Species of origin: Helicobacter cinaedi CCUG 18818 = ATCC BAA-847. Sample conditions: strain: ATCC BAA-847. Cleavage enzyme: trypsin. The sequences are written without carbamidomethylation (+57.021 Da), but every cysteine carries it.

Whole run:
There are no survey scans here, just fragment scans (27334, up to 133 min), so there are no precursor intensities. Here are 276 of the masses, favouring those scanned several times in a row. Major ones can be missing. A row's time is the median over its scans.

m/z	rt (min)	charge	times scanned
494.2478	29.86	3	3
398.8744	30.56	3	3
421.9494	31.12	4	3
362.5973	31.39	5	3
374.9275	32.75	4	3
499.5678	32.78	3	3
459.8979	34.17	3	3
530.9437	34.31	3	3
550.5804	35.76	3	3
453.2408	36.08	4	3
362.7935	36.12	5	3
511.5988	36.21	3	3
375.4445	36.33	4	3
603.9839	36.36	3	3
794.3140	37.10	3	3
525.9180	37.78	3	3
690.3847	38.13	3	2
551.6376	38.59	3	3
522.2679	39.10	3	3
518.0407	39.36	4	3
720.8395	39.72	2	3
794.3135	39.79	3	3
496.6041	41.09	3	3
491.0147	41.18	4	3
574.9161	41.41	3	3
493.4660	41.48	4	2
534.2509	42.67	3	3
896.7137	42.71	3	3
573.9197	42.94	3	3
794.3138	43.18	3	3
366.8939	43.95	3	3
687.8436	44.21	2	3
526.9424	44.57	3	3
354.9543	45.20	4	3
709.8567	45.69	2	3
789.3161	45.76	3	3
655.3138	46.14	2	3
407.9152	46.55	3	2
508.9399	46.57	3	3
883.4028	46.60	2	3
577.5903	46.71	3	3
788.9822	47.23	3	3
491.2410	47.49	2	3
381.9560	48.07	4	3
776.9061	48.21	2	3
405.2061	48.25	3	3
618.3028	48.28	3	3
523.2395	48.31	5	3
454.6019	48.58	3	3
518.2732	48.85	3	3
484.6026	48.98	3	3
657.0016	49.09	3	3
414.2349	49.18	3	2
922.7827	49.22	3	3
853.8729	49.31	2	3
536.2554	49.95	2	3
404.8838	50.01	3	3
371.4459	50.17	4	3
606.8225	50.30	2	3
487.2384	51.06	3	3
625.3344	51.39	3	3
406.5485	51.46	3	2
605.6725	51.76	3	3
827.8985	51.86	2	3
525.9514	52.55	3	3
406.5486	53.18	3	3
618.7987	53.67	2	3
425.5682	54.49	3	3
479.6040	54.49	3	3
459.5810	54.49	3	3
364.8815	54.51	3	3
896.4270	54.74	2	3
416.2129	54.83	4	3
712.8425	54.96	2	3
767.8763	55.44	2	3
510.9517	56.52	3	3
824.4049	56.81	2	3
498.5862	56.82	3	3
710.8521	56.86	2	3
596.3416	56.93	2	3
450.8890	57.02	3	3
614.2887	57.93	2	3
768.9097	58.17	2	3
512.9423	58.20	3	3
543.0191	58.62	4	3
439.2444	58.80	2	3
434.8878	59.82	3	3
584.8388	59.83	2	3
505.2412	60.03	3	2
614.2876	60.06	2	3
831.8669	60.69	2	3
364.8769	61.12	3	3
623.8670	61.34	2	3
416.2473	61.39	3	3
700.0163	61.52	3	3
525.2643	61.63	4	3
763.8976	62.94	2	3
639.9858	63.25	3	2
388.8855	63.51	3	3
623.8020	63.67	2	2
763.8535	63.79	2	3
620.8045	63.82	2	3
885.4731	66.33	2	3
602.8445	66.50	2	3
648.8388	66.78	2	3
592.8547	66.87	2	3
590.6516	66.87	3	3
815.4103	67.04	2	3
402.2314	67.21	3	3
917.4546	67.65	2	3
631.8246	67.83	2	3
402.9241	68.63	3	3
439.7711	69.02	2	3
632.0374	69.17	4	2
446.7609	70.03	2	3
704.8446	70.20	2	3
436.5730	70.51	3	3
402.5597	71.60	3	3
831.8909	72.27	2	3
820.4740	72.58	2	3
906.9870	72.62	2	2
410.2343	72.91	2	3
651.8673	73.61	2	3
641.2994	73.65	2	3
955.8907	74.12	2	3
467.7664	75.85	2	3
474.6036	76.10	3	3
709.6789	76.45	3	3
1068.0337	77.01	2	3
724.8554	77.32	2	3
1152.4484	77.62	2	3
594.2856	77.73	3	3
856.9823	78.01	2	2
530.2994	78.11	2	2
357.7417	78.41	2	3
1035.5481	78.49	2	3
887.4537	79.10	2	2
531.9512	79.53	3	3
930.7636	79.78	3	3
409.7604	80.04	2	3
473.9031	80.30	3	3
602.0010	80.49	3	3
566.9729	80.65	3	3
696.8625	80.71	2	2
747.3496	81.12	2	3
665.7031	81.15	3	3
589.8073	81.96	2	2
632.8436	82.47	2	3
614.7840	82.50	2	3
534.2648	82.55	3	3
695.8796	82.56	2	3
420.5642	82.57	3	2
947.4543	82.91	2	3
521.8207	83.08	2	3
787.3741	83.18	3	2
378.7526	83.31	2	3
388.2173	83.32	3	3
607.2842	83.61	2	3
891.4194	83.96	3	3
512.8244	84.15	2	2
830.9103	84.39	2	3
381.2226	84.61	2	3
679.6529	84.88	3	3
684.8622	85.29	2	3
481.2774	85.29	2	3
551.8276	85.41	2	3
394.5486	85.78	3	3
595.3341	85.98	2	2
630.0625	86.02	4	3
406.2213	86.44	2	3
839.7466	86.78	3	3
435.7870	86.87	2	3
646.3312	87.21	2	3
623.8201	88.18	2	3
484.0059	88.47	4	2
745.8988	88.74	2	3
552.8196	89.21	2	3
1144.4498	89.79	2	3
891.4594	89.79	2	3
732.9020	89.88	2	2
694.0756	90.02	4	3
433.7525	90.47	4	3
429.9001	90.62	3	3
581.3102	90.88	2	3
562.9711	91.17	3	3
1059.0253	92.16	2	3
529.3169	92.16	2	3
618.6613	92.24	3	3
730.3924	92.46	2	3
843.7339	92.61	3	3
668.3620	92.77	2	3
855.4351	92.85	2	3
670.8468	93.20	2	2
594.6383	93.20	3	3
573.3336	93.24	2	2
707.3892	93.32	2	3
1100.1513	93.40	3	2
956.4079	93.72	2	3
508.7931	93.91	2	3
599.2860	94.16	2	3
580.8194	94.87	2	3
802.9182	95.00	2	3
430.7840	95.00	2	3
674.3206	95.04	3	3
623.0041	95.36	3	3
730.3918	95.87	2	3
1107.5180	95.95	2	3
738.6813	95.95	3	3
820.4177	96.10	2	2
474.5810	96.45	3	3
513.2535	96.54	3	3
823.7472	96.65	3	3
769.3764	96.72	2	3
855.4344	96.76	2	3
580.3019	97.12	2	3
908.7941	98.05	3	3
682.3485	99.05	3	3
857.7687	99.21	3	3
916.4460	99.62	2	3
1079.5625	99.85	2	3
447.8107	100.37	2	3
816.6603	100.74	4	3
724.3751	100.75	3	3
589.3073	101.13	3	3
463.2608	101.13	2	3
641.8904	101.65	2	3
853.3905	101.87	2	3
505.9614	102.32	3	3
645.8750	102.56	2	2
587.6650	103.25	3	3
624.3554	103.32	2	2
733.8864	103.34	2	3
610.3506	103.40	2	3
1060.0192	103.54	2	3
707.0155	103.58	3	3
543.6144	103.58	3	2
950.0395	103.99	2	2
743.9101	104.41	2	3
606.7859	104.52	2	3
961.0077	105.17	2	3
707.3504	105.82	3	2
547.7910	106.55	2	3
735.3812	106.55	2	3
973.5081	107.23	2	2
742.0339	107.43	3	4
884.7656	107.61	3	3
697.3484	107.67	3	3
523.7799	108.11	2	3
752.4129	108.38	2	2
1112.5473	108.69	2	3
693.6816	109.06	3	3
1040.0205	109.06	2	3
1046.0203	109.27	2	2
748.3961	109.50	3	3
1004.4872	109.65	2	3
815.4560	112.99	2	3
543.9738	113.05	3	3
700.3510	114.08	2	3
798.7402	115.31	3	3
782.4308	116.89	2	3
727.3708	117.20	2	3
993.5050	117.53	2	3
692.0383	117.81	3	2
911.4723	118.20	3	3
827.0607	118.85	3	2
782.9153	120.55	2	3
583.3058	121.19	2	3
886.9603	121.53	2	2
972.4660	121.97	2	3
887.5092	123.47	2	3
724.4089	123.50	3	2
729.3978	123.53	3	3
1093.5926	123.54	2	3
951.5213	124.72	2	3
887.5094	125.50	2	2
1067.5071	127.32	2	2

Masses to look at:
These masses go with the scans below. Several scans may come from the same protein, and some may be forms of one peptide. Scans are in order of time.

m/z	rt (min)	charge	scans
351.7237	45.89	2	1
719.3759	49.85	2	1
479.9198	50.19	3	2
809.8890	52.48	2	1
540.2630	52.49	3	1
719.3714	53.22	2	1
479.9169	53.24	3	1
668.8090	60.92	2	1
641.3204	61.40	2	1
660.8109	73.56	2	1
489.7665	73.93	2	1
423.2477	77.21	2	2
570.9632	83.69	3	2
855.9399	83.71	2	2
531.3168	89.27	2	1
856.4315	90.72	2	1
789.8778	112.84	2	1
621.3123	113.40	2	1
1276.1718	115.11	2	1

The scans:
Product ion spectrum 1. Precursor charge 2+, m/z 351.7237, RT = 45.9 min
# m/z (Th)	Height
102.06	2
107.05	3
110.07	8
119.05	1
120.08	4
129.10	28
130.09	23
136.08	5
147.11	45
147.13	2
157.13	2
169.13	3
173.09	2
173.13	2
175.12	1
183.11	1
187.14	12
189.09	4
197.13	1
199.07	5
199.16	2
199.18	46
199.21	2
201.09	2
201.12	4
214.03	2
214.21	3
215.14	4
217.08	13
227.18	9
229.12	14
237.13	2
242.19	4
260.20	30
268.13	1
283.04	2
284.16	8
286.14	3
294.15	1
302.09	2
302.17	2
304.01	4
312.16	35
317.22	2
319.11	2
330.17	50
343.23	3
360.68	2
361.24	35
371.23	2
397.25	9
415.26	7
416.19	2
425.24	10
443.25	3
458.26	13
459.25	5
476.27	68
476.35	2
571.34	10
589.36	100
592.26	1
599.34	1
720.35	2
Candidate: none found

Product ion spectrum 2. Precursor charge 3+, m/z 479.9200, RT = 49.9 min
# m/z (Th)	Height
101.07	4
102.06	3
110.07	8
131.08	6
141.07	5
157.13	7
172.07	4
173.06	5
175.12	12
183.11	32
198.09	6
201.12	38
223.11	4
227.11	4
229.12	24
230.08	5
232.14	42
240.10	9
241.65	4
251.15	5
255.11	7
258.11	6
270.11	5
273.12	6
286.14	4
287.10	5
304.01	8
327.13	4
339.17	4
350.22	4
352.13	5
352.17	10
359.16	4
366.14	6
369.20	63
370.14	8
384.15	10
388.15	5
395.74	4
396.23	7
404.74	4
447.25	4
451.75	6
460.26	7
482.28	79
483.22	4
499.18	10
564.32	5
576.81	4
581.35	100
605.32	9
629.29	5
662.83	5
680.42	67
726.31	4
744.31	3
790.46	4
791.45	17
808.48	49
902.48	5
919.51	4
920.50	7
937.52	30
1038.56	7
Candidate: LDGGGTEQVVLHGR (very high)
Annotation: y5 = 581.35, y4 = 482.28, y6 = 680.42, y3 = 369.20, y7 = 808.48, y2 = 232.14, a2 = 201.12, y8 = 937.52, b2 = 229.12, y7-NH3 = 791.45, y1 = 175.12, y3-NH3 = 352.17, y12++ = 605.32, int EQ-H2O = 240.10, immonium H = 110.07, y8-H2O++ = 460.26, y9 = 1038.56, y8-NH3 = 920.50, y7-NH3++ = 396.23, int EQ = 258.11, int GGGT = 273.12, int DGG = 230.08, y5-NH3 = 564.32, y13++ = 662.83, int LH = 251.15, int DG = 173.06, int DGGG = 287.10, y11++ = 576.81, int TEQ = 359.16, int GGG = 172.07, immonium Q = 101.07, y4++ = 241.65, y8-H2O = 919.51, b3 = 286.14, y7++ = 404.74, b6-H2O = 483.22, int VLH = 350.22, immonium E = 102.06

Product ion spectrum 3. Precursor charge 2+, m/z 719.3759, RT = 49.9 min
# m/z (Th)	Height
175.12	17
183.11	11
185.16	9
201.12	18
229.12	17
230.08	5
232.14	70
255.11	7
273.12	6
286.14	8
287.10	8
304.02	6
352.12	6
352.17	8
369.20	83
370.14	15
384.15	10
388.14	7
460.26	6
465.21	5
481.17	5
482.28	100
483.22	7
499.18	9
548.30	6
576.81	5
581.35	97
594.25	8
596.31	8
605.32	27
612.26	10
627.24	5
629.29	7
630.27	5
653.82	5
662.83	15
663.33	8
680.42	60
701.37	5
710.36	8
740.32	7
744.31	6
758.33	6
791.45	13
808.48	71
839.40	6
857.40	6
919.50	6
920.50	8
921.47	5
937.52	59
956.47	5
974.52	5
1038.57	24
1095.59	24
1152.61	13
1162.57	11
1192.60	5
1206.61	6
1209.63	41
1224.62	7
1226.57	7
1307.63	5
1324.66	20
The same neutral mass as scan 2, in a different charge state and at about the same time. The peaks in common include scan 2's y5, y6, y7, y8, y9, y11++, y12++ and y13++.
Candidate: LDGGGTEQVVLHGR (very high)
Annotation: y4 = 482.28, y5 = 581.35, y3 = 369.20, y7 = 808.48, y2 = 232.14, y6 = 680.42, y8 = 937.52, y12 = 1209.63, y12++ = 605.32, y10 = 1095.59, y9 = 1038.57, y13 = 1324.66, a2 = 201.12, b2 = 229.12, y1 = 175.12, y13++ = 662.83, y11 = 1152.61, y7-NH3 = 791.45, b7-H2O = 612.26, y3-NH3 = 352.17, int DGGG = 287.10, y8-NH3 = 920.50, precursor-H2O++ = 710.36, b3 = 286.14, y12-H2O++ = 596.31, b8-H2O = 740.32, b6-H2O = 483.22, b9 = 857.40, b8 = 758.33, y10++ = 548.30, b9-H2O = 839.40, int GGGT = 273.12, b12 = 1206.61, y8-H2O++ = 460.26, b10 = 956.47, y13-H2O++ = 653.82, y12-NH3 = 1192.60, int DGG = 230.08, y13-NH3 = 1307.63, b7 = 630.27, y11++ = 576.81

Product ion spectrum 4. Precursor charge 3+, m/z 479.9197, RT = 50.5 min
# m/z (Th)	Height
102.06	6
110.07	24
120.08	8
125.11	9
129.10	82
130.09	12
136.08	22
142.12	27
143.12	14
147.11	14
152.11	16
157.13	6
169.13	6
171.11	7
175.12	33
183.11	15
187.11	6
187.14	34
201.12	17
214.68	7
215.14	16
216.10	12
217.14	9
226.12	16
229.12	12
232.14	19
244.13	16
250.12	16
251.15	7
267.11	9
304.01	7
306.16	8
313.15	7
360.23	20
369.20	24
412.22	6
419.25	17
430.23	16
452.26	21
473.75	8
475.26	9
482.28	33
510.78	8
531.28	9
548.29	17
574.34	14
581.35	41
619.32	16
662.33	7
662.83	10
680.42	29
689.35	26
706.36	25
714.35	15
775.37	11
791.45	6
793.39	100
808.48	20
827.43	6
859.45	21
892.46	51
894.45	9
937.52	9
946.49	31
Same neutral mass as scan 3, in a different charge state. Recurring here: that scan's y2, y3, y4, y5, y6, y7, y8 and y13++.
Candidate: LDGGGTEQVVLHGR (very high)
Annotation: y5 = 581.35, y1 = 175.12, y4 = 482.28, y6 = 680.42, y3 = 369.20, immonium H = 110.07, y7 = 808.48, y2 = 232.14, a2 = 201.12, b2 = 229.12, int GGT = 216.10, y13++ = 662.83, y8 = 937.52, y9-H2O++ = 510.78, y7-NH3 = 791.45, immonium E = 102.06

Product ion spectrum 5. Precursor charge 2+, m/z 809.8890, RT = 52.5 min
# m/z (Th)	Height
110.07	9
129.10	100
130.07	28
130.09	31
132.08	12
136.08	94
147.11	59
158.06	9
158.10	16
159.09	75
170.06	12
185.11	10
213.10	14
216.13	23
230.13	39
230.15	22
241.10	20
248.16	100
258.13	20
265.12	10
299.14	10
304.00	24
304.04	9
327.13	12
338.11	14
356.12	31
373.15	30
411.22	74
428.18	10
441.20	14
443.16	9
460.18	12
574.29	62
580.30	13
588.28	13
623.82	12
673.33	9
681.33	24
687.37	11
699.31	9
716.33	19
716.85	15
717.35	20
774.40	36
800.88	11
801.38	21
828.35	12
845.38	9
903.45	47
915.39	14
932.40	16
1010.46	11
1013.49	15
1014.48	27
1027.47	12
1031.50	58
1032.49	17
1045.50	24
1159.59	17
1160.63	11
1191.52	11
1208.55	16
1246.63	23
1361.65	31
Candidate: WADSKQESIYYTK (very high)
Annotation: y2 = 248.16, y1-H2O = 129.10, immonium Y = 136.08, immonium W = 159.09, y3 = 411.22, y4 = 574.29, y1 = 147.11, y8 = 1031.50, y7 = 903.45, a2 = 230.13, y6 = 774.40, y11 = 1361.65, y1-NH3 = 130.09, b3 = 373.15, y8-NH3 = 1014.48, y11++ = 681.33, b9 = 1045.50, y10 = 1246.63, int SK = 216.13, y2-H2O = 230.15, precursor-NH3++ = 801.38, b2 = 258.13, b6 = 716.33, y9 = 1159.59, b8 = 932.40, b10 = 1208.55, y12++ = 716.85, y8-H2O = 1013.49, b8-NH3 = 915.39, y9++ = 580.30, b5 = 588.28, b4 = 460.18, y10++ = 623.82, b7-NH3 = 828.35, int YY = 327.13, b9-H2O = 1027.47, y5 = 687.37, b10-NH3 = 1191.52, precursor-H2O++ = 800.88, int YT = 265.12, int YYT = 428.18, int YY-CO = 299.14, b7 = 845.38, b6-NH3 = 699.31

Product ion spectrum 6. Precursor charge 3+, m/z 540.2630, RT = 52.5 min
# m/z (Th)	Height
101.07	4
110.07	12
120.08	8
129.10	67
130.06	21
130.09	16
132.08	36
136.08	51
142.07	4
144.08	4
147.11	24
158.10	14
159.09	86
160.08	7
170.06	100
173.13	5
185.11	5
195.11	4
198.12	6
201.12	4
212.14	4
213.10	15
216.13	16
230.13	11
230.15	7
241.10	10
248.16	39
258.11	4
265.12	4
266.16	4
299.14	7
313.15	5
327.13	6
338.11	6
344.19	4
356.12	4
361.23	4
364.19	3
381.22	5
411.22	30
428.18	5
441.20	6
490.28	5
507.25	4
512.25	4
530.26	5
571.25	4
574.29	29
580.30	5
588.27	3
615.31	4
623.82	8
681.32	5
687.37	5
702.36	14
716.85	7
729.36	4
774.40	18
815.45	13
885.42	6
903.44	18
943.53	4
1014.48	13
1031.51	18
Same neutral mass as scan 5, in a different charge state and at about the same time. Recurring here: that scan's y5, y6, y7, y8, y9++, y10++, y11++ and y12++.
Candidate: WADSKQESIYYTK (very high)
Annotation: immonium W = 159.09, y1-H2O = 129.10, immonium Y = 136.08, y2 = 248.16, y3 = 411.22, y4 = 574.29, y1 = 147.11, y7 = 903.44, y6 = 774.40, y8 = 1031.51, int SK = 216.13, y1-NH3 = 130.09, y8-NH3 = 1014.48, a2 = 230.13, y10++ = 623.82, y2-H2O = 230.15, y12++ = 716.85, int SK-H2O = 198.12, y7-H2O = 885.42, int YYT = 428.18, y9++ = 580.30, y5 = 687.37, int SI-CO = 173.13, y11++ = 681.32, b5-NH3 = 571.25, immonium Q = 101.07, y10-NH3++ = 615.31, int YT = 265.12, y5++ = 344.19, y8-H2O++ = 507.25, int QE = 258.11, int SI = 201.12, int SIY = 364.19, b5 = 588.27

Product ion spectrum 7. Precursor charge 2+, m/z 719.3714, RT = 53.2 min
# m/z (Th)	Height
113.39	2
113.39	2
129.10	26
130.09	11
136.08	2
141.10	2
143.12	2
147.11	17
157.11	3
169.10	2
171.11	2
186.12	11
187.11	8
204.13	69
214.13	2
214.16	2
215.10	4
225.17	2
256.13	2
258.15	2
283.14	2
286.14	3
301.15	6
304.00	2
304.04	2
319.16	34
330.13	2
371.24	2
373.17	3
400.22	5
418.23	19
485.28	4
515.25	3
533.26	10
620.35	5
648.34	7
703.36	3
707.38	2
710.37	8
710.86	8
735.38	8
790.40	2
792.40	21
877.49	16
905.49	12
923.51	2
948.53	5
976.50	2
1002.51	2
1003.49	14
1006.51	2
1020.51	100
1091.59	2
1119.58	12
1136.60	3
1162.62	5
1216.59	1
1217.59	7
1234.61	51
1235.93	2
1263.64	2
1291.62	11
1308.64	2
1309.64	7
Candidate: RLTNYSGIDVDGK (very high)
Annotation: b9 = 1020.51, y2 = 204.13, b11 = 1234.61, y3 = 319.16, y1-H2O = 129.10, b7 = 792.40, y4 = 418.23, y1 = 147.11, a8 = 877.49, b9-NH3 = 1003.49, b8 = 905.49, b10 = 1119.58, b12 = 1291.62, y2-H2O = 186.12, y1-NH3 = 130.09, y5 = 533.26, precursor-NH3++ = 710.86, b6 = 735.38, precursor-H2O++ = 710.37, y2-NH3 = 187.11, b11-NH3 = 1217.59, b5 = 648.34, y3-H2O = 301.15, a5 = 620.35, y4-H2O = 400.22, int DV = 215.10, b4 = 485.28, int GID = 286.14, y5-H2O = 515.25, int SGID = 373.17, y7 = 703.36, a6 = 707.38, y8 = 790.40, b3 = 371.24, b9-H2O = 1002.51, a12 = 1263.64, immonium Y = 136.08, int GI-CO = 143.12, int GI = 171.11, a10 = 1091.59, int SGI = 258.15, int DVD = 330.13, b11-H2O = 1216.59

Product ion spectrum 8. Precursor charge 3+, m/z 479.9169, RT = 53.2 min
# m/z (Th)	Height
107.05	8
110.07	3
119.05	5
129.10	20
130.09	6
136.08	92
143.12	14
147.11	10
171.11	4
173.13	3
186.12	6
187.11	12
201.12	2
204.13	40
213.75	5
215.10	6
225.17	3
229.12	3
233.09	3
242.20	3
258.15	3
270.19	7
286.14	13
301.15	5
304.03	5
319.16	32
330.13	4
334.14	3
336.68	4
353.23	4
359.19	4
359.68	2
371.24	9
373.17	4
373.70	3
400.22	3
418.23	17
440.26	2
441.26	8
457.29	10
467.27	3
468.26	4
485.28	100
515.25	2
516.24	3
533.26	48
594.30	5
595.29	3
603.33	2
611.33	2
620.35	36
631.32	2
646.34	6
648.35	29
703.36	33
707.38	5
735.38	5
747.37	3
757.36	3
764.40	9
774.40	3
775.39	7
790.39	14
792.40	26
Same neutral mass as scan 7, in a different charge state and at about the same time. Shared peaks include that scan's b7, y1, y2, y3, y4, y5, y7 and y8.
Candidate: RLTNYSGIDVDGK (very high)
Annotation: b4 = 485.28, immonium Y = 136.08, y5 = 533.26, y2 = 204.13, a5 = 620.35, y7 = 703.36, y3 = 319.16, b5 = 648.35, b7 = 792.40, y1-H2O = 129.10, y4 = 418.23, y8 = 790.39, int GI-CO = 143.12, int GID = 286.14, y2-NH3 = 187.11, a4 = 457.29, y1 = 147.11, b3 = 371.24, a7 = 764.40, b2 = 270.19, y6 = 646.34, b3++ = 186.12, y1-NH3 = 130.09, int DV = 215.10, y3-H2O = 301.15, b6 = 735.38, a6 = 707.38, int DVD = 330.13, b6-H2O++ = 359.19, b3-H2O = 353.23, int GI = 171.11, int SGID = 373.17, b4-NH3 = 468.26, int SGI = 258.15, y4-H2O = 400.22, b4-H2O = 467.27, a2 = 242.20, int ID = 229.12, b7-H2O = 774.40, y5-H2O = 515.25, b6-NH3++ = 359.68, b5-NH3 = 631.32, int ID-CO = 201.12

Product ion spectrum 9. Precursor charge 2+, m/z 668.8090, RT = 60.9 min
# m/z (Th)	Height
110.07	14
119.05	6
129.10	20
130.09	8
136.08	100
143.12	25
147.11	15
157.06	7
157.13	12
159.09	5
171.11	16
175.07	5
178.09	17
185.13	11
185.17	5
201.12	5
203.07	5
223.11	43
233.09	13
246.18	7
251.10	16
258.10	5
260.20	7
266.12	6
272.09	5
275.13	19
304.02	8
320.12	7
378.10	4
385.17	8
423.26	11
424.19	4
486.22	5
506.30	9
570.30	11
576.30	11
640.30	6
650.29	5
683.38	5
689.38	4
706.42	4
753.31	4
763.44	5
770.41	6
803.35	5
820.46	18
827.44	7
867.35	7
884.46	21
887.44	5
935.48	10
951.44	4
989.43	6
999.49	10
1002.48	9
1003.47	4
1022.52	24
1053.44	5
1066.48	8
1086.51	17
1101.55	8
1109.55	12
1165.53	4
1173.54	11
Candidate: YSSDGGSIM[Oxidation]YLK (very high)
Annotation: immonium Y = 136.08, a2 = 223.11, y10-CH4SO = 1022.52, y8 = 884.46, y1-H2O = 129.10, y8-CH4SO = 820.46, y10 = 1086.51, b2 = 251.10, y1 = 147.11, b2-H2O = 233.09, y11-CH4SO = 1109.55, y3 = 423.26, y4 = 570.30, y11 = 1173.54, y9 = 999.49, y9-CH4SO = 935.48, y4-CH4SO = 506.30, y1-NH3 = 130.09, y2 = 260.20, b3-H2O = 320.12, y7 = 827.44, int SS-H2O = 157.06, y6 = 770.41, y5 = 683.38, int SI = 201.12, int SS = 175.07, int SD = 203.07, int IM[Oxidation]Y = 424.19, y6-CH4SO = 706.42

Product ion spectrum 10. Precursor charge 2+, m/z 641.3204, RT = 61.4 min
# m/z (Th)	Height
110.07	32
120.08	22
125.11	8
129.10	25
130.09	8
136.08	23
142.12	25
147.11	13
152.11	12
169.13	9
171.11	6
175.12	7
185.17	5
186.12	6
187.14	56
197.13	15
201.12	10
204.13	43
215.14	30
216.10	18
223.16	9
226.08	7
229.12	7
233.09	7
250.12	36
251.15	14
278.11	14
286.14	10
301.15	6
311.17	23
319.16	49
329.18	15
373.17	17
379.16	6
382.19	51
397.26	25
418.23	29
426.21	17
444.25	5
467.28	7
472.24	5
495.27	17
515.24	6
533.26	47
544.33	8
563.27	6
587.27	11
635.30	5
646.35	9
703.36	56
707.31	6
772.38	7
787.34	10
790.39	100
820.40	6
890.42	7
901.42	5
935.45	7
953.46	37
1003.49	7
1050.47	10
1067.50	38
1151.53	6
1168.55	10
Against scan 7, this peptide measures about 156.10 Da lighter. Shared peaks include that scan's y1, y2, y3, y4, y5, y7 and y8. Shifted by that mass: scan 7's b3 to 215.14 (b2 here), b4 to 329.18 (b3 here).
Candidate: LTNYSGIDVDGK (very high)
Annotation: y8 = 790.39, a2 = 187.14, y7 = 703.36, y3 = 319.16, y5 = 533.26, y2 = 204.13, y10 = 1067.50, y9 = 953.46, int NY-CO = 250.12, b2 = 215.14, y4 = 418.23, y1-H2O = 129.10, immonium Y = 136.08, b3-H2O = 311.17, int TN = 216.10, int SGID = 373.17, b2-H2O = 197.13, b3 = 329.18, int NY = 278.11, y1 = 147.11, y10-NH3 = 1050.47, int ID-CO = 201.12, y11 = 1168.55, int GID = 286.14, y1-NH3 = 130.09, int ID = 229.12, y9-H2O = 935.45, y8-H2O = 772.38, y3-H2O = 301.15, y11-NH3 = 1151.53, y5-H2O = 515.24, int TNY = 379.16, y2-H2O = 186.12, int GI = 171.11

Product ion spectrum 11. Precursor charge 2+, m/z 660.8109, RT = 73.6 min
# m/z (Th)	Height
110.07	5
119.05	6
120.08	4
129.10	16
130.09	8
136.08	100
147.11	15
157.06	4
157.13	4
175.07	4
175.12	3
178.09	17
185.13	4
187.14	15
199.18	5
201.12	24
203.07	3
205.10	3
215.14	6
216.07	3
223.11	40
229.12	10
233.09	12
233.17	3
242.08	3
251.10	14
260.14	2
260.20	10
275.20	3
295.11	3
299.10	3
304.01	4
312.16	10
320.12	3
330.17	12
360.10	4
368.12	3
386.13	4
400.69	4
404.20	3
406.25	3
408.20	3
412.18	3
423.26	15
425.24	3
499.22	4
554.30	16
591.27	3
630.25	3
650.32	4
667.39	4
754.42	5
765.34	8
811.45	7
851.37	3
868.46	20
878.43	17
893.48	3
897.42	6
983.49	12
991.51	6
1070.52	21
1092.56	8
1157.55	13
Against scan 9, this peptide measures about 16.00 Da lighter. Shared peaks include scan 9's b2, y1, y2 and y3. Moved by the same mass: that scan's y4 to 554.30, y5 to 667.39, y6 to 754.42, y8 to 868.46, y9 to 983.49.
Candidate: YSSDGGSIMYLK (very high)
Annotation: immonium Y = 136.08, a2 = 223.11, int SI = 201.12, y10 = 1070.52, y8 = 868.46, y4 = 554.30, y1-H2O = 129.10, y1 = 147.11, y3 = 423.26, b2 = 251.10, y11 = 1157.55, y9 = 983.49, b2-H2O = 233.09, y2 = 260.20, y1-NH3 = 130.09, y6 = 754.42, int SS-H2O = 157.06, y5 = 667.39, int SS = 175.07, b3-H2O = 320.12, int MY = 295.11, int IMY = 408.20, int SD = 203.07

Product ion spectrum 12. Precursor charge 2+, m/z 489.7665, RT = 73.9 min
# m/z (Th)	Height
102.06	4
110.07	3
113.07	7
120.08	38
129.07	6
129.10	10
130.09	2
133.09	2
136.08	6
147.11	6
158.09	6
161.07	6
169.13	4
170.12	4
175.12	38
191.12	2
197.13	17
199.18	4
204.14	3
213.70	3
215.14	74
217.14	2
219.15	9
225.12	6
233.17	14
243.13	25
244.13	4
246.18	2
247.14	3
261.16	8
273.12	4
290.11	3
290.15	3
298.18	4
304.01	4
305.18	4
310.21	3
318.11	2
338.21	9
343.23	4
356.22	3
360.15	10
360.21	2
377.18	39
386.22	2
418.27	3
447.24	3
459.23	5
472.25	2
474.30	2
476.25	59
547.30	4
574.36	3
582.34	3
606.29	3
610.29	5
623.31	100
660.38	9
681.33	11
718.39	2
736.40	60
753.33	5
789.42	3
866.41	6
Candidate: EIIFVSDR (very high)
Annotation: y5 = 623.31, a2 = 215.14, y6 = 736.40, y4 = 476.25, y3 = 377.18, y1 = 175.12, immonium F = 120.08, b2 = 243.13, int IF-CO = 233.17, y3-NH3 = 360.15, b3-H2O = 338.21, int FV-CO = 219.15, int IF = 261.16, y1-NH3 = 158.09, b2-H2O = 225.12, y2-NH3 = 273.12, a1 = 102.06, int FV = 247.14, y5-NH3 = 606.29, b3 = 356.22, y2 = 290.15, y6-H2O = 718.39

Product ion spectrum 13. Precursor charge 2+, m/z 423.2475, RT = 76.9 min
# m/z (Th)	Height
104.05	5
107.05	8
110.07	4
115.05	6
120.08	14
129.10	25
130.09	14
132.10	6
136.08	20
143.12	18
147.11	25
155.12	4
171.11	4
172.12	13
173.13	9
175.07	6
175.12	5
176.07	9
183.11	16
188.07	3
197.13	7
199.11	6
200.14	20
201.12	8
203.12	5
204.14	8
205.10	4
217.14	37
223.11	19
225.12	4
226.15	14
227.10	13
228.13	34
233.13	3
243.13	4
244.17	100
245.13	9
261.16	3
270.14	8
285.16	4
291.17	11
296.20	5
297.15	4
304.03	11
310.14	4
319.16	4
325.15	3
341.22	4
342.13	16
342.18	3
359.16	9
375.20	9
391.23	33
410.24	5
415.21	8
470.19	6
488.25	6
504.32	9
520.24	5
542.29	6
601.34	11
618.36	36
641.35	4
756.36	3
Candidate: GGLNIFPK (very high)
Annotation: y2 = 244.17, y5 = 618.36, b3 = 228.13, y3 = 391.23, y1-H2O = 129.10, y1 = 147.11, a3 = 200.14, int GL-CO = 143.12, y2-H2O = 226.15, y1-NH3 = 130.09, immonium F = 120.08, y5-NH3 = 601.34, int FP = 245.13, y4 = 504.32, int NIF = 375.20, b2 = 115.05, int LNI = 341.22, int GL = 171.11, int GLN = 285.16, b4-NH3 = 325.15, b4 = 342.18

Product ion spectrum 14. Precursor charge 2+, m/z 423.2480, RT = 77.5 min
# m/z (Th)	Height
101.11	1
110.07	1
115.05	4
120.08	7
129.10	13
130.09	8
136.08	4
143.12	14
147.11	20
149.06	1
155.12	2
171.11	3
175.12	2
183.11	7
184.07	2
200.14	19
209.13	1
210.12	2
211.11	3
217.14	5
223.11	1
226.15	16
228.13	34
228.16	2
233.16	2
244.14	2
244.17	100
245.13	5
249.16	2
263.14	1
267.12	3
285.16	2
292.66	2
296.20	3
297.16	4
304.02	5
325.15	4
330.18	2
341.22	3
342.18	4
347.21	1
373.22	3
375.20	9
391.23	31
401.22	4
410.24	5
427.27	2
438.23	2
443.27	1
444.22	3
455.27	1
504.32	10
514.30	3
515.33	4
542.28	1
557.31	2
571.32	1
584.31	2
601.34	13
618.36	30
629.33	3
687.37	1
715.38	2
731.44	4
Same precursor as scan 13. The peaks in common include scan 13's b2, b3, b4, y1, y2, y3, y4 and y5.
Candidate: GGLNIFPK (very high)
Annotation: y2 = 244.17, b3 = 228.13, y3 = 391.23, y5 = 618.36, y1 = 147.11, a3 = 200.14, y2-H2O = 226.15, int GL-CO = 143.12, y1-H2O = 129.10, y5-NH3 = 601.34, y4 = 504.32, int NIF = 375.20, y1-NH3 = 130.09, immonium F = 120.08, int FP-CO = 217.14, int FP = 245.13, b4 = 342.18, b2 = 115.05, b4-NH3 = 325.15, y6 = 731.44, int LNI = 341.22, int GL = 171.11, y3-H2O = 373.22, int GLN = 285.16, a5 = 427.27, b3-H2O = 210.12, b5-NH3 = 438.23, immonium K = 101.11, b5 = 455.27

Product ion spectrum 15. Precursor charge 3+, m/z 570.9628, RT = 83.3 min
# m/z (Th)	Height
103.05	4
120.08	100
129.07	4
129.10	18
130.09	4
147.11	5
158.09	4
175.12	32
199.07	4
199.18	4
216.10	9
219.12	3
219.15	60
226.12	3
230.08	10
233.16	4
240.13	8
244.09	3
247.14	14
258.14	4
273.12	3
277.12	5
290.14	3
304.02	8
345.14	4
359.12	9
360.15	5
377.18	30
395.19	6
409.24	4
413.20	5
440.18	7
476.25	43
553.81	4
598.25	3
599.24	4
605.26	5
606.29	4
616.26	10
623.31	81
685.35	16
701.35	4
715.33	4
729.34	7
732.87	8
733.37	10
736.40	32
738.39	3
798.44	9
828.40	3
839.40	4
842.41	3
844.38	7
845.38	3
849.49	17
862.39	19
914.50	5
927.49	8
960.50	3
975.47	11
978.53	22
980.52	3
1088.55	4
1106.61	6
Compared with scan 12, this peptide measures about 732.35 Da heavier. Recurring here: that scan's y1, y2, y3, y4, y5 and y6. Shifted by that mass: scan 12's b2 to 975.47 (b8 here), b3 to 1088.55 (b9 here).
Candidate: FVNDEKEIIFVSDR (very high)
Annotation: immonium F = 120.08, y5 = 623.31, a2 = 219.15, y4 = 476.25, y1 = 175.12, y6 = 736.40, y3 = 377.18, y8 = 978.53, b7 = 862.39, y7 = 849.49, b2 = 247.14, b8 = 975.47, int ND = 230.08, y12++ M+1 = 733.37, int NDE = 359.12, y12++ = 732.87, int EK-H2O = 240.13, b7-H2O = 844.38, y9 = 1106.61, y3-NH3 = 360.15, b5 = 605.26, y9++ = 553.81, y5-NH3 = 606.29, b9 = 1088.55, int EK = 258.14, y1-NH3 = 158.09, y8-H2O = 960.50, y2-NH3 = 273.12, y2 = 290.14, b7-NH3 = 845.38

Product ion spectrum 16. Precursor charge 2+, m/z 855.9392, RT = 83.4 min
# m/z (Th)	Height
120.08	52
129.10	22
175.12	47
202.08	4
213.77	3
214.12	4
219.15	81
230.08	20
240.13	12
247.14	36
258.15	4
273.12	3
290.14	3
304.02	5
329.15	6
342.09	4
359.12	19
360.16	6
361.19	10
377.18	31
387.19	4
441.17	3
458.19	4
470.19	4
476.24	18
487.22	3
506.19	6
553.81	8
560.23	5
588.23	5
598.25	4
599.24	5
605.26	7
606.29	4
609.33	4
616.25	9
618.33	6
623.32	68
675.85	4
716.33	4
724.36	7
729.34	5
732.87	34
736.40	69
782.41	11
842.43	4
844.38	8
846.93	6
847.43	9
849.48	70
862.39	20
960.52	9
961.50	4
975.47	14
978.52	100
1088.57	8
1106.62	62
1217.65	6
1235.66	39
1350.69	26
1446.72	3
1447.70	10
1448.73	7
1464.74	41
Same neutral mass as scan 15, at another charge and at about the same time. The peaks in common include that scan's y3, y5, y6, y7, y8, y9, y9++ and y12++.
Candidate: FVNDEKEIIFVSDR (very high)
Annotation: y8 = 978.52, a2 = 219.15, y7 = 849.48, y6 = 736.40, y5 = 623.32, y9 = 1106.62, immonium F = 120.08, y1 = 175.12, y12 = 1464.74, y10 = 1235.66, b2 = 247.14, y12++ = 732.87, y3 = 377.18, y11 = 1350.69, b7 = 862.39, int ND = 230.08, int NDE = 359.12, b8 = 975.47, int EK-H2O = 240.13, y13++ = 782.41, b3 = 361.19, y12-NH3 = 1447.70, precursor-NH3++ = 847.43, y8-H2O = 960.52, b9 = 1088.57, b7-H2O = 844.38, y9++ = 553.81, b5 = 605.26, y12-NH3++ = 724.36, y10-H2O = 1217.65, precursor-H2O++ = 846.93, y3-NH3 = 360.16, int VND = 329.15, y10++ = 618.33, b5-NH3 = 588.23, y8-NH3 = 961.50, int VN = 214.12, int VNDE = 458.19, y11++ = 675.85, b6-NH3 = 716.33, y10-H2O++ = 609.33, int EK = 258.15, y5-NH3 = 606.29, int EKE = 387.19, int ND-CO = 202.08, y2 = 290.14, y12-H2O = 1446.72, int NDEK = 487.22, y2-NH3 = 273.12

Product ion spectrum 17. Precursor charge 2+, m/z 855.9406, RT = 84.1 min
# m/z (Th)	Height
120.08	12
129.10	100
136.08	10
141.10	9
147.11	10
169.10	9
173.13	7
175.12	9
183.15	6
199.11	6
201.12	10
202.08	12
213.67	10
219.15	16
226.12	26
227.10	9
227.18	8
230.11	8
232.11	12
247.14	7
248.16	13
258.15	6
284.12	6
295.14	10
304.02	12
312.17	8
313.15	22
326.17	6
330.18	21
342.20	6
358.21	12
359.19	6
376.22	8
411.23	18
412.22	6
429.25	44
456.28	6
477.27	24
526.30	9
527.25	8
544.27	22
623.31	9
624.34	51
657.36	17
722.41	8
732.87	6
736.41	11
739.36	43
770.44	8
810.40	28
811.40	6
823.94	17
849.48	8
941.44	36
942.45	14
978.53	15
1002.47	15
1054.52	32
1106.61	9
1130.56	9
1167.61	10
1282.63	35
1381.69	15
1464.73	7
The same neutral mass as scan 15, in a different charge state. The peaks in common include scan 15's b2, y1, y5, y6, y7, y8, y9 and y12++.
Candidate: FVNDEKEIIFVSDR (high)
Annotation: a2 = 219.15, y8 = 978.53, immonium F = 120.08, y6 = 736.41, y1 = 175.12, y5 = 623.31, y9 = 1106.61, y7 = 849.48, y12 = 1464.73, b2 = 247.14, y12++ = 732.87

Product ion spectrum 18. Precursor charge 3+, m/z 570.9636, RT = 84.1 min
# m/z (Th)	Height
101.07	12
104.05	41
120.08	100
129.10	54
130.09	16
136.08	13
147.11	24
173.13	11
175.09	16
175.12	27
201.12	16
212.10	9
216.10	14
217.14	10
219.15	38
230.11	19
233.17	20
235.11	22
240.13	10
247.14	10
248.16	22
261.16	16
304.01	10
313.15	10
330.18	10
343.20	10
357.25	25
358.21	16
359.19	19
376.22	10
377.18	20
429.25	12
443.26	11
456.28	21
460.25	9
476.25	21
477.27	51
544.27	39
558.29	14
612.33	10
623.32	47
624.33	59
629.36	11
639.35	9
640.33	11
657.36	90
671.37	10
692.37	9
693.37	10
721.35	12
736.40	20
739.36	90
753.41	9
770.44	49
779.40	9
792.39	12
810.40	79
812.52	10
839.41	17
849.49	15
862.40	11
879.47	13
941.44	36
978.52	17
Same neutral mass as scan 17, in a different charge state and at about the same time. Recurring here: scan 17's b2, y1, y5, y6, y7 and y8.
Candidate: FVNDEKEIIFVSDR (very high)
Annotation: immonium F = 120.08, y5 = 623.32, a2 = 219.15, y1 = 175.12, y4 = 476.25, y6 = 736.40, y3 = 377.18, y4-NH3++ = 230.11, y8 = 978.52, y7 = 849.49, b7 = 862.40, b2 = 247.14

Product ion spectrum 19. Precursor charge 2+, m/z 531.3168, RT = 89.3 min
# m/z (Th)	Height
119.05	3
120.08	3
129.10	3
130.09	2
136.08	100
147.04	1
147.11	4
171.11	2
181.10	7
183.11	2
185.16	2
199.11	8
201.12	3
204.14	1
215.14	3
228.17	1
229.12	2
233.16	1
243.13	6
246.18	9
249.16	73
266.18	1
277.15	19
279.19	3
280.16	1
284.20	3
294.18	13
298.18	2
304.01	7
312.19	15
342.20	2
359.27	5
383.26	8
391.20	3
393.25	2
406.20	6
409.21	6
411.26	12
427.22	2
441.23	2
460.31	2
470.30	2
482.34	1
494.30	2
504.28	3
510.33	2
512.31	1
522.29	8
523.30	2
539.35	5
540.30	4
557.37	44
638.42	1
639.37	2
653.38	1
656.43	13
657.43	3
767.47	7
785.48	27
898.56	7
Candidate: YLEVPTIVK (very high)
Annotation: immonium Y = 136.08, a2 = 249.16, y5 = 557.37, y7 = 785.48, b2 = 277.15, int PTI = 312.19, y6 = 656.43, int PTI-H2O = 294.18, int VPTI = 411.26, y2 = 246.18, int PT = 199.11, y8 = 898.56, int PT-H2O = 181.10, y7-H2O = 767.47, b3 = 406.20, int LE = 243.13, y3 = 359.27, y5-H2O = 539.35, y1 = 147.11, int TI = 215.14, y5++ = 279.19, int EV-CO = 201.12, y1-H2O = 129.10, y4 = 460.31, y1-NH3 = 130.09, int LEV = 342.20, int EV = 229.12, int EVPT = 427.22, int VPT = 298.18, int PT-CO = 171.11, int VPT-H2O = 280.16, y6-H2O = 638.42, y2-H2O = 228.17

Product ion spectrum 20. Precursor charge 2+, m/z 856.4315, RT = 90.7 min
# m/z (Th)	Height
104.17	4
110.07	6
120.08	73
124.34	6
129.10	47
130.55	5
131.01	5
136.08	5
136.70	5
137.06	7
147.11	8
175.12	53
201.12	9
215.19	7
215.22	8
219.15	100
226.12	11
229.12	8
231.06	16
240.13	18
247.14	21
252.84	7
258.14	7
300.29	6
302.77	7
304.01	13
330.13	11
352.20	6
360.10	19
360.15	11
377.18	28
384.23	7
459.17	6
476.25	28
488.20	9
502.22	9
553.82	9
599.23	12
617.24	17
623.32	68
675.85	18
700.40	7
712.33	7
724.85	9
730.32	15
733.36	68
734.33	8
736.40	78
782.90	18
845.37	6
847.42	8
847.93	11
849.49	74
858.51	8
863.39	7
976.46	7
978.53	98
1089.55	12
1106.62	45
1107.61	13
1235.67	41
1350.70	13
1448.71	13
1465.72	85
Relative to scan 18, the neutral mass is about 0.98 Da heavier. The peaks in common include scan 18's b2, y1, y3, y4, y5, y6, y7 and y8. Moved by the same mass: scan 18's b7 to 863.39.
Candidate: FVN[Deamidated]DEKEIIFVSDR (very high)
Annotation: a2 = 219.15, y8 = 978.53, y12 = 1465.72, y6 = 736.40, y7 = 849.49, immonium F = 120.08, y12++ = 733.36, y5 = 623.32, y1 = 175.12, y9 = 1106.62, y10 = 1235.67, y3 = 377.18, y4 = 476.25, b2 = 247.14, int N[Deamidated]DE = 360.10, y13++ = 782.90, y11++ = 675.85, int EK-H2O = 240.13, int N[Deamidated]D = 231.06, y11 = 1350.70, y12-NH3 = 1448.71, b9 = 1089.55, y3-NH3 = 360.15, precursor-H2O++ M+1 = 847.93, int VN[Deamidated]D = 330.13, y9++ = 553.82, int N[Deamidated]DEK = 488.20, int DEKE = 502.22, y12-NH3++ = 724.85, b6 = 734.33, precursor-H2O++ = 847.42, b8 = 976.46, b7 = 863.39, int EK = 258.14, int VN[Deamidated]DE = 459.17, b7-H2O = 845.37

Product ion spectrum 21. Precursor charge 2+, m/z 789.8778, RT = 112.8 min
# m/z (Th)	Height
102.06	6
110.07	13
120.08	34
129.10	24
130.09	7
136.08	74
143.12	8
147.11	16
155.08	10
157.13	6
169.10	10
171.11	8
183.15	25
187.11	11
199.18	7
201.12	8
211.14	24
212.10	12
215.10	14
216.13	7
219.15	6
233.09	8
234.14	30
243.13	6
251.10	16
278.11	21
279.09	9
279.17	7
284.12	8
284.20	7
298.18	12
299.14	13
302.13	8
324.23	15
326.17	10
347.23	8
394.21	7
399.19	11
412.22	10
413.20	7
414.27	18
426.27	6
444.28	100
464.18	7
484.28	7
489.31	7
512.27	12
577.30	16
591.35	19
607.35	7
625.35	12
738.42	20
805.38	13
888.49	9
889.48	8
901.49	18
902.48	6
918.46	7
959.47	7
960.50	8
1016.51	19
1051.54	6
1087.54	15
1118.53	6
Candidate: VDYNAN[Deamidated]YFFPLSK (very high)
Annotation: y4 = 444.28, immonium Y = 136.08, immonium F = 120.08, y2 = 234.14, int PL-CO = 183.15, y1-H2O = 129.10, int PL = 211.14, int YN = 278.11, y6 = 738.42, y8 = 1016.51, y5 = 591.35, y7 = 901.49, y1 = 147.11, y9 = 1087.54, b2 = 215.10, int PLS = 298.18, a2 = 187.11, y3 = 347.23, int LS = 201.12, y2-H2O = 216.13, int DYNA = 464.18, y1-NH3 = 130.09, y4-H2O = 426.27

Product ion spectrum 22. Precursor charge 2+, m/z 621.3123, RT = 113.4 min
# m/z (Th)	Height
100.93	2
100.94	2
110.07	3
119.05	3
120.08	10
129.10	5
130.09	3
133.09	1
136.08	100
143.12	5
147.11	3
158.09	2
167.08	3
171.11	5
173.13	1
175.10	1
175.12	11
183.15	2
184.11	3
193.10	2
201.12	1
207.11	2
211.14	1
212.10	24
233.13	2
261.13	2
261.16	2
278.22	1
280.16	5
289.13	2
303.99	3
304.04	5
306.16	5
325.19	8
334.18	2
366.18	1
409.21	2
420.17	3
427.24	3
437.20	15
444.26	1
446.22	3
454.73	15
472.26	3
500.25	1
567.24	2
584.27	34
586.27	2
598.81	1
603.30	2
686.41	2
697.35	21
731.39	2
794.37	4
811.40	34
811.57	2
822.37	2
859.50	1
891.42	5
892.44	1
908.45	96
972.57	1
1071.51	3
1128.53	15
Candidate: LGYPNIFMMR (very high)
Annotation: immonium Y = 136.08, y7 = 908.45, y4 = 584.27, y6 = 811.40, int PN = 212.10, y5 = 697.35, y7++ = 454.73, y3 = 437.20, y9 = 1128.53, y1 = 175.12, immonium F = 120.08, int PNI = 325.19, b2 = 171.11, y7-NH3 = 891.42, y2 = 306.16, a2 = 143.12, y6-NH3 = 794.37, y8 = 1071.51, y7-NH3++ = 446.22, int PNIF = 472.26, int PN-CO = 184.11, y3-NH3 = 420.17, int PNIFM = 603.30, y4-NH3 = 567.24, y1-NH3 = 158.09, y2-NH3 = 289.13, b3 = 334.18

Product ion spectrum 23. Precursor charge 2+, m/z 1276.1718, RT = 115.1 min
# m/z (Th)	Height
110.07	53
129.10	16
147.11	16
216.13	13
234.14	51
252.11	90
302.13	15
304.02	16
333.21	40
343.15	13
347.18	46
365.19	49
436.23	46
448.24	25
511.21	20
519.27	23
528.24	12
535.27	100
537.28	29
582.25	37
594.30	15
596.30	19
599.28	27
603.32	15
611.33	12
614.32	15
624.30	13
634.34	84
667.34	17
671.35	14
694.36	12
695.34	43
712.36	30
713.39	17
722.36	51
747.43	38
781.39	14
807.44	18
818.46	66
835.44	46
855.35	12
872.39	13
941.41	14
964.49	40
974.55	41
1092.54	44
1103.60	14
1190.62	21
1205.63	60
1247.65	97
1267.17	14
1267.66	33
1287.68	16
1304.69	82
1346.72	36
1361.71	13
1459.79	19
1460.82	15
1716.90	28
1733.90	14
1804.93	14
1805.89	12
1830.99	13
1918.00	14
Candidate: HNLATGQIEQLVGSEGVAIVSDVSK (very high)
Annotation: y5 = 535.27, y13 = 1247.65, b2 = 252.11, y6 = 634.34, b12 = 1304.69, y8 = 818.46, b11 = 1205.63, immonium H = 110.07, b7 = 722.36, y2 = 234.14, b3 = 365.19, b3-H2O = 347.18, b4 = 436.23, b8 = 835.44, b10 = 1092.54, y10 = 974.55, y3 = 333.21, b9 = 964.49, y7 = 747.43, y14 = 1346.72, precursor-NH3++ = 1267.66, b5 = 537.28, y17 = 1716.90, y4 = 448.24, b5-H2O = 519.27, y12 = 1190.62, y15 = 1459.79, a8 = 807.44, b12-NH3 = 1287.68, y1-H2O = 129.10, y1 = 147.11, b6 = 594.30, int VSD = 302.13, y11 = 1103.60, precursor-H2O++ = 1267.17, b19 = 1918.00, b18 = 1804.93, b13 = 1361.71, y2-H2O = 216.13, a7 = 694.36

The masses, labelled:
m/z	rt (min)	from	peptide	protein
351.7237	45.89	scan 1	unknown	-
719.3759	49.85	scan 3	LDGGGTEQVVLHGR	tolB
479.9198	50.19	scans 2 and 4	LDGGGTEQVVLHGR	tolB
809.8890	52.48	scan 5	WADSKQESIYYTK	tolB
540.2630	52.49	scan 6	WADSKQESIYYTK	tolB
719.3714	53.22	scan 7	RLTNYSGIDVDGK	tolB
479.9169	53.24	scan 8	RLTNYSGIDVDGK	tolB
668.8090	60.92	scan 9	YSSDGGSIM[Oxidation]YLK	tolB
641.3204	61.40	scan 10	LTNYSGIDVDGK	tolB
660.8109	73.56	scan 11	YSSDGGSIMYLK	tolB
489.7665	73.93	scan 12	EIIFVSDR	tolB
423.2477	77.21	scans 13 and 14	GGLNIFPK	tolB
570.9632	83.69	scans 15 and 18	FVNDEKEIIFVSDR	tolB
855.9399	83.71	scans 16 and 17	FVNDEKEIIFVSDR	tolB
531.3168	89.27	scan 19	YLEVPTIVK	tolB
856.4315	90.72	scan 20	FVN[Deamidated]DEKEIIFVSDR	tolB
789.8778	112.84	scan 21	VDYNAN[Deamidated]YFFPLSK	tolB
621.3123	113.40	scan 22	LGYPNIFMMR	tolB
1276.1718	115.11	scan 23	HNLATGQIEQLVGSEGVAIVSDVSK	tolB

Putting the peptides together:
- Scans 2, 3, 4, 5, 6, 7, 8, 9, 10, 11, 12, 13, 14, 15, 16, 17, 18, 19, 20, 21, 22 and 23: 12 peptides of Tol-Pal system beta propeller repeat protein TolB (tolB, A0AAI8MJC0). These scans cover residues 184-238, 267-317, 373-384 and 397-409 of its 417 residues.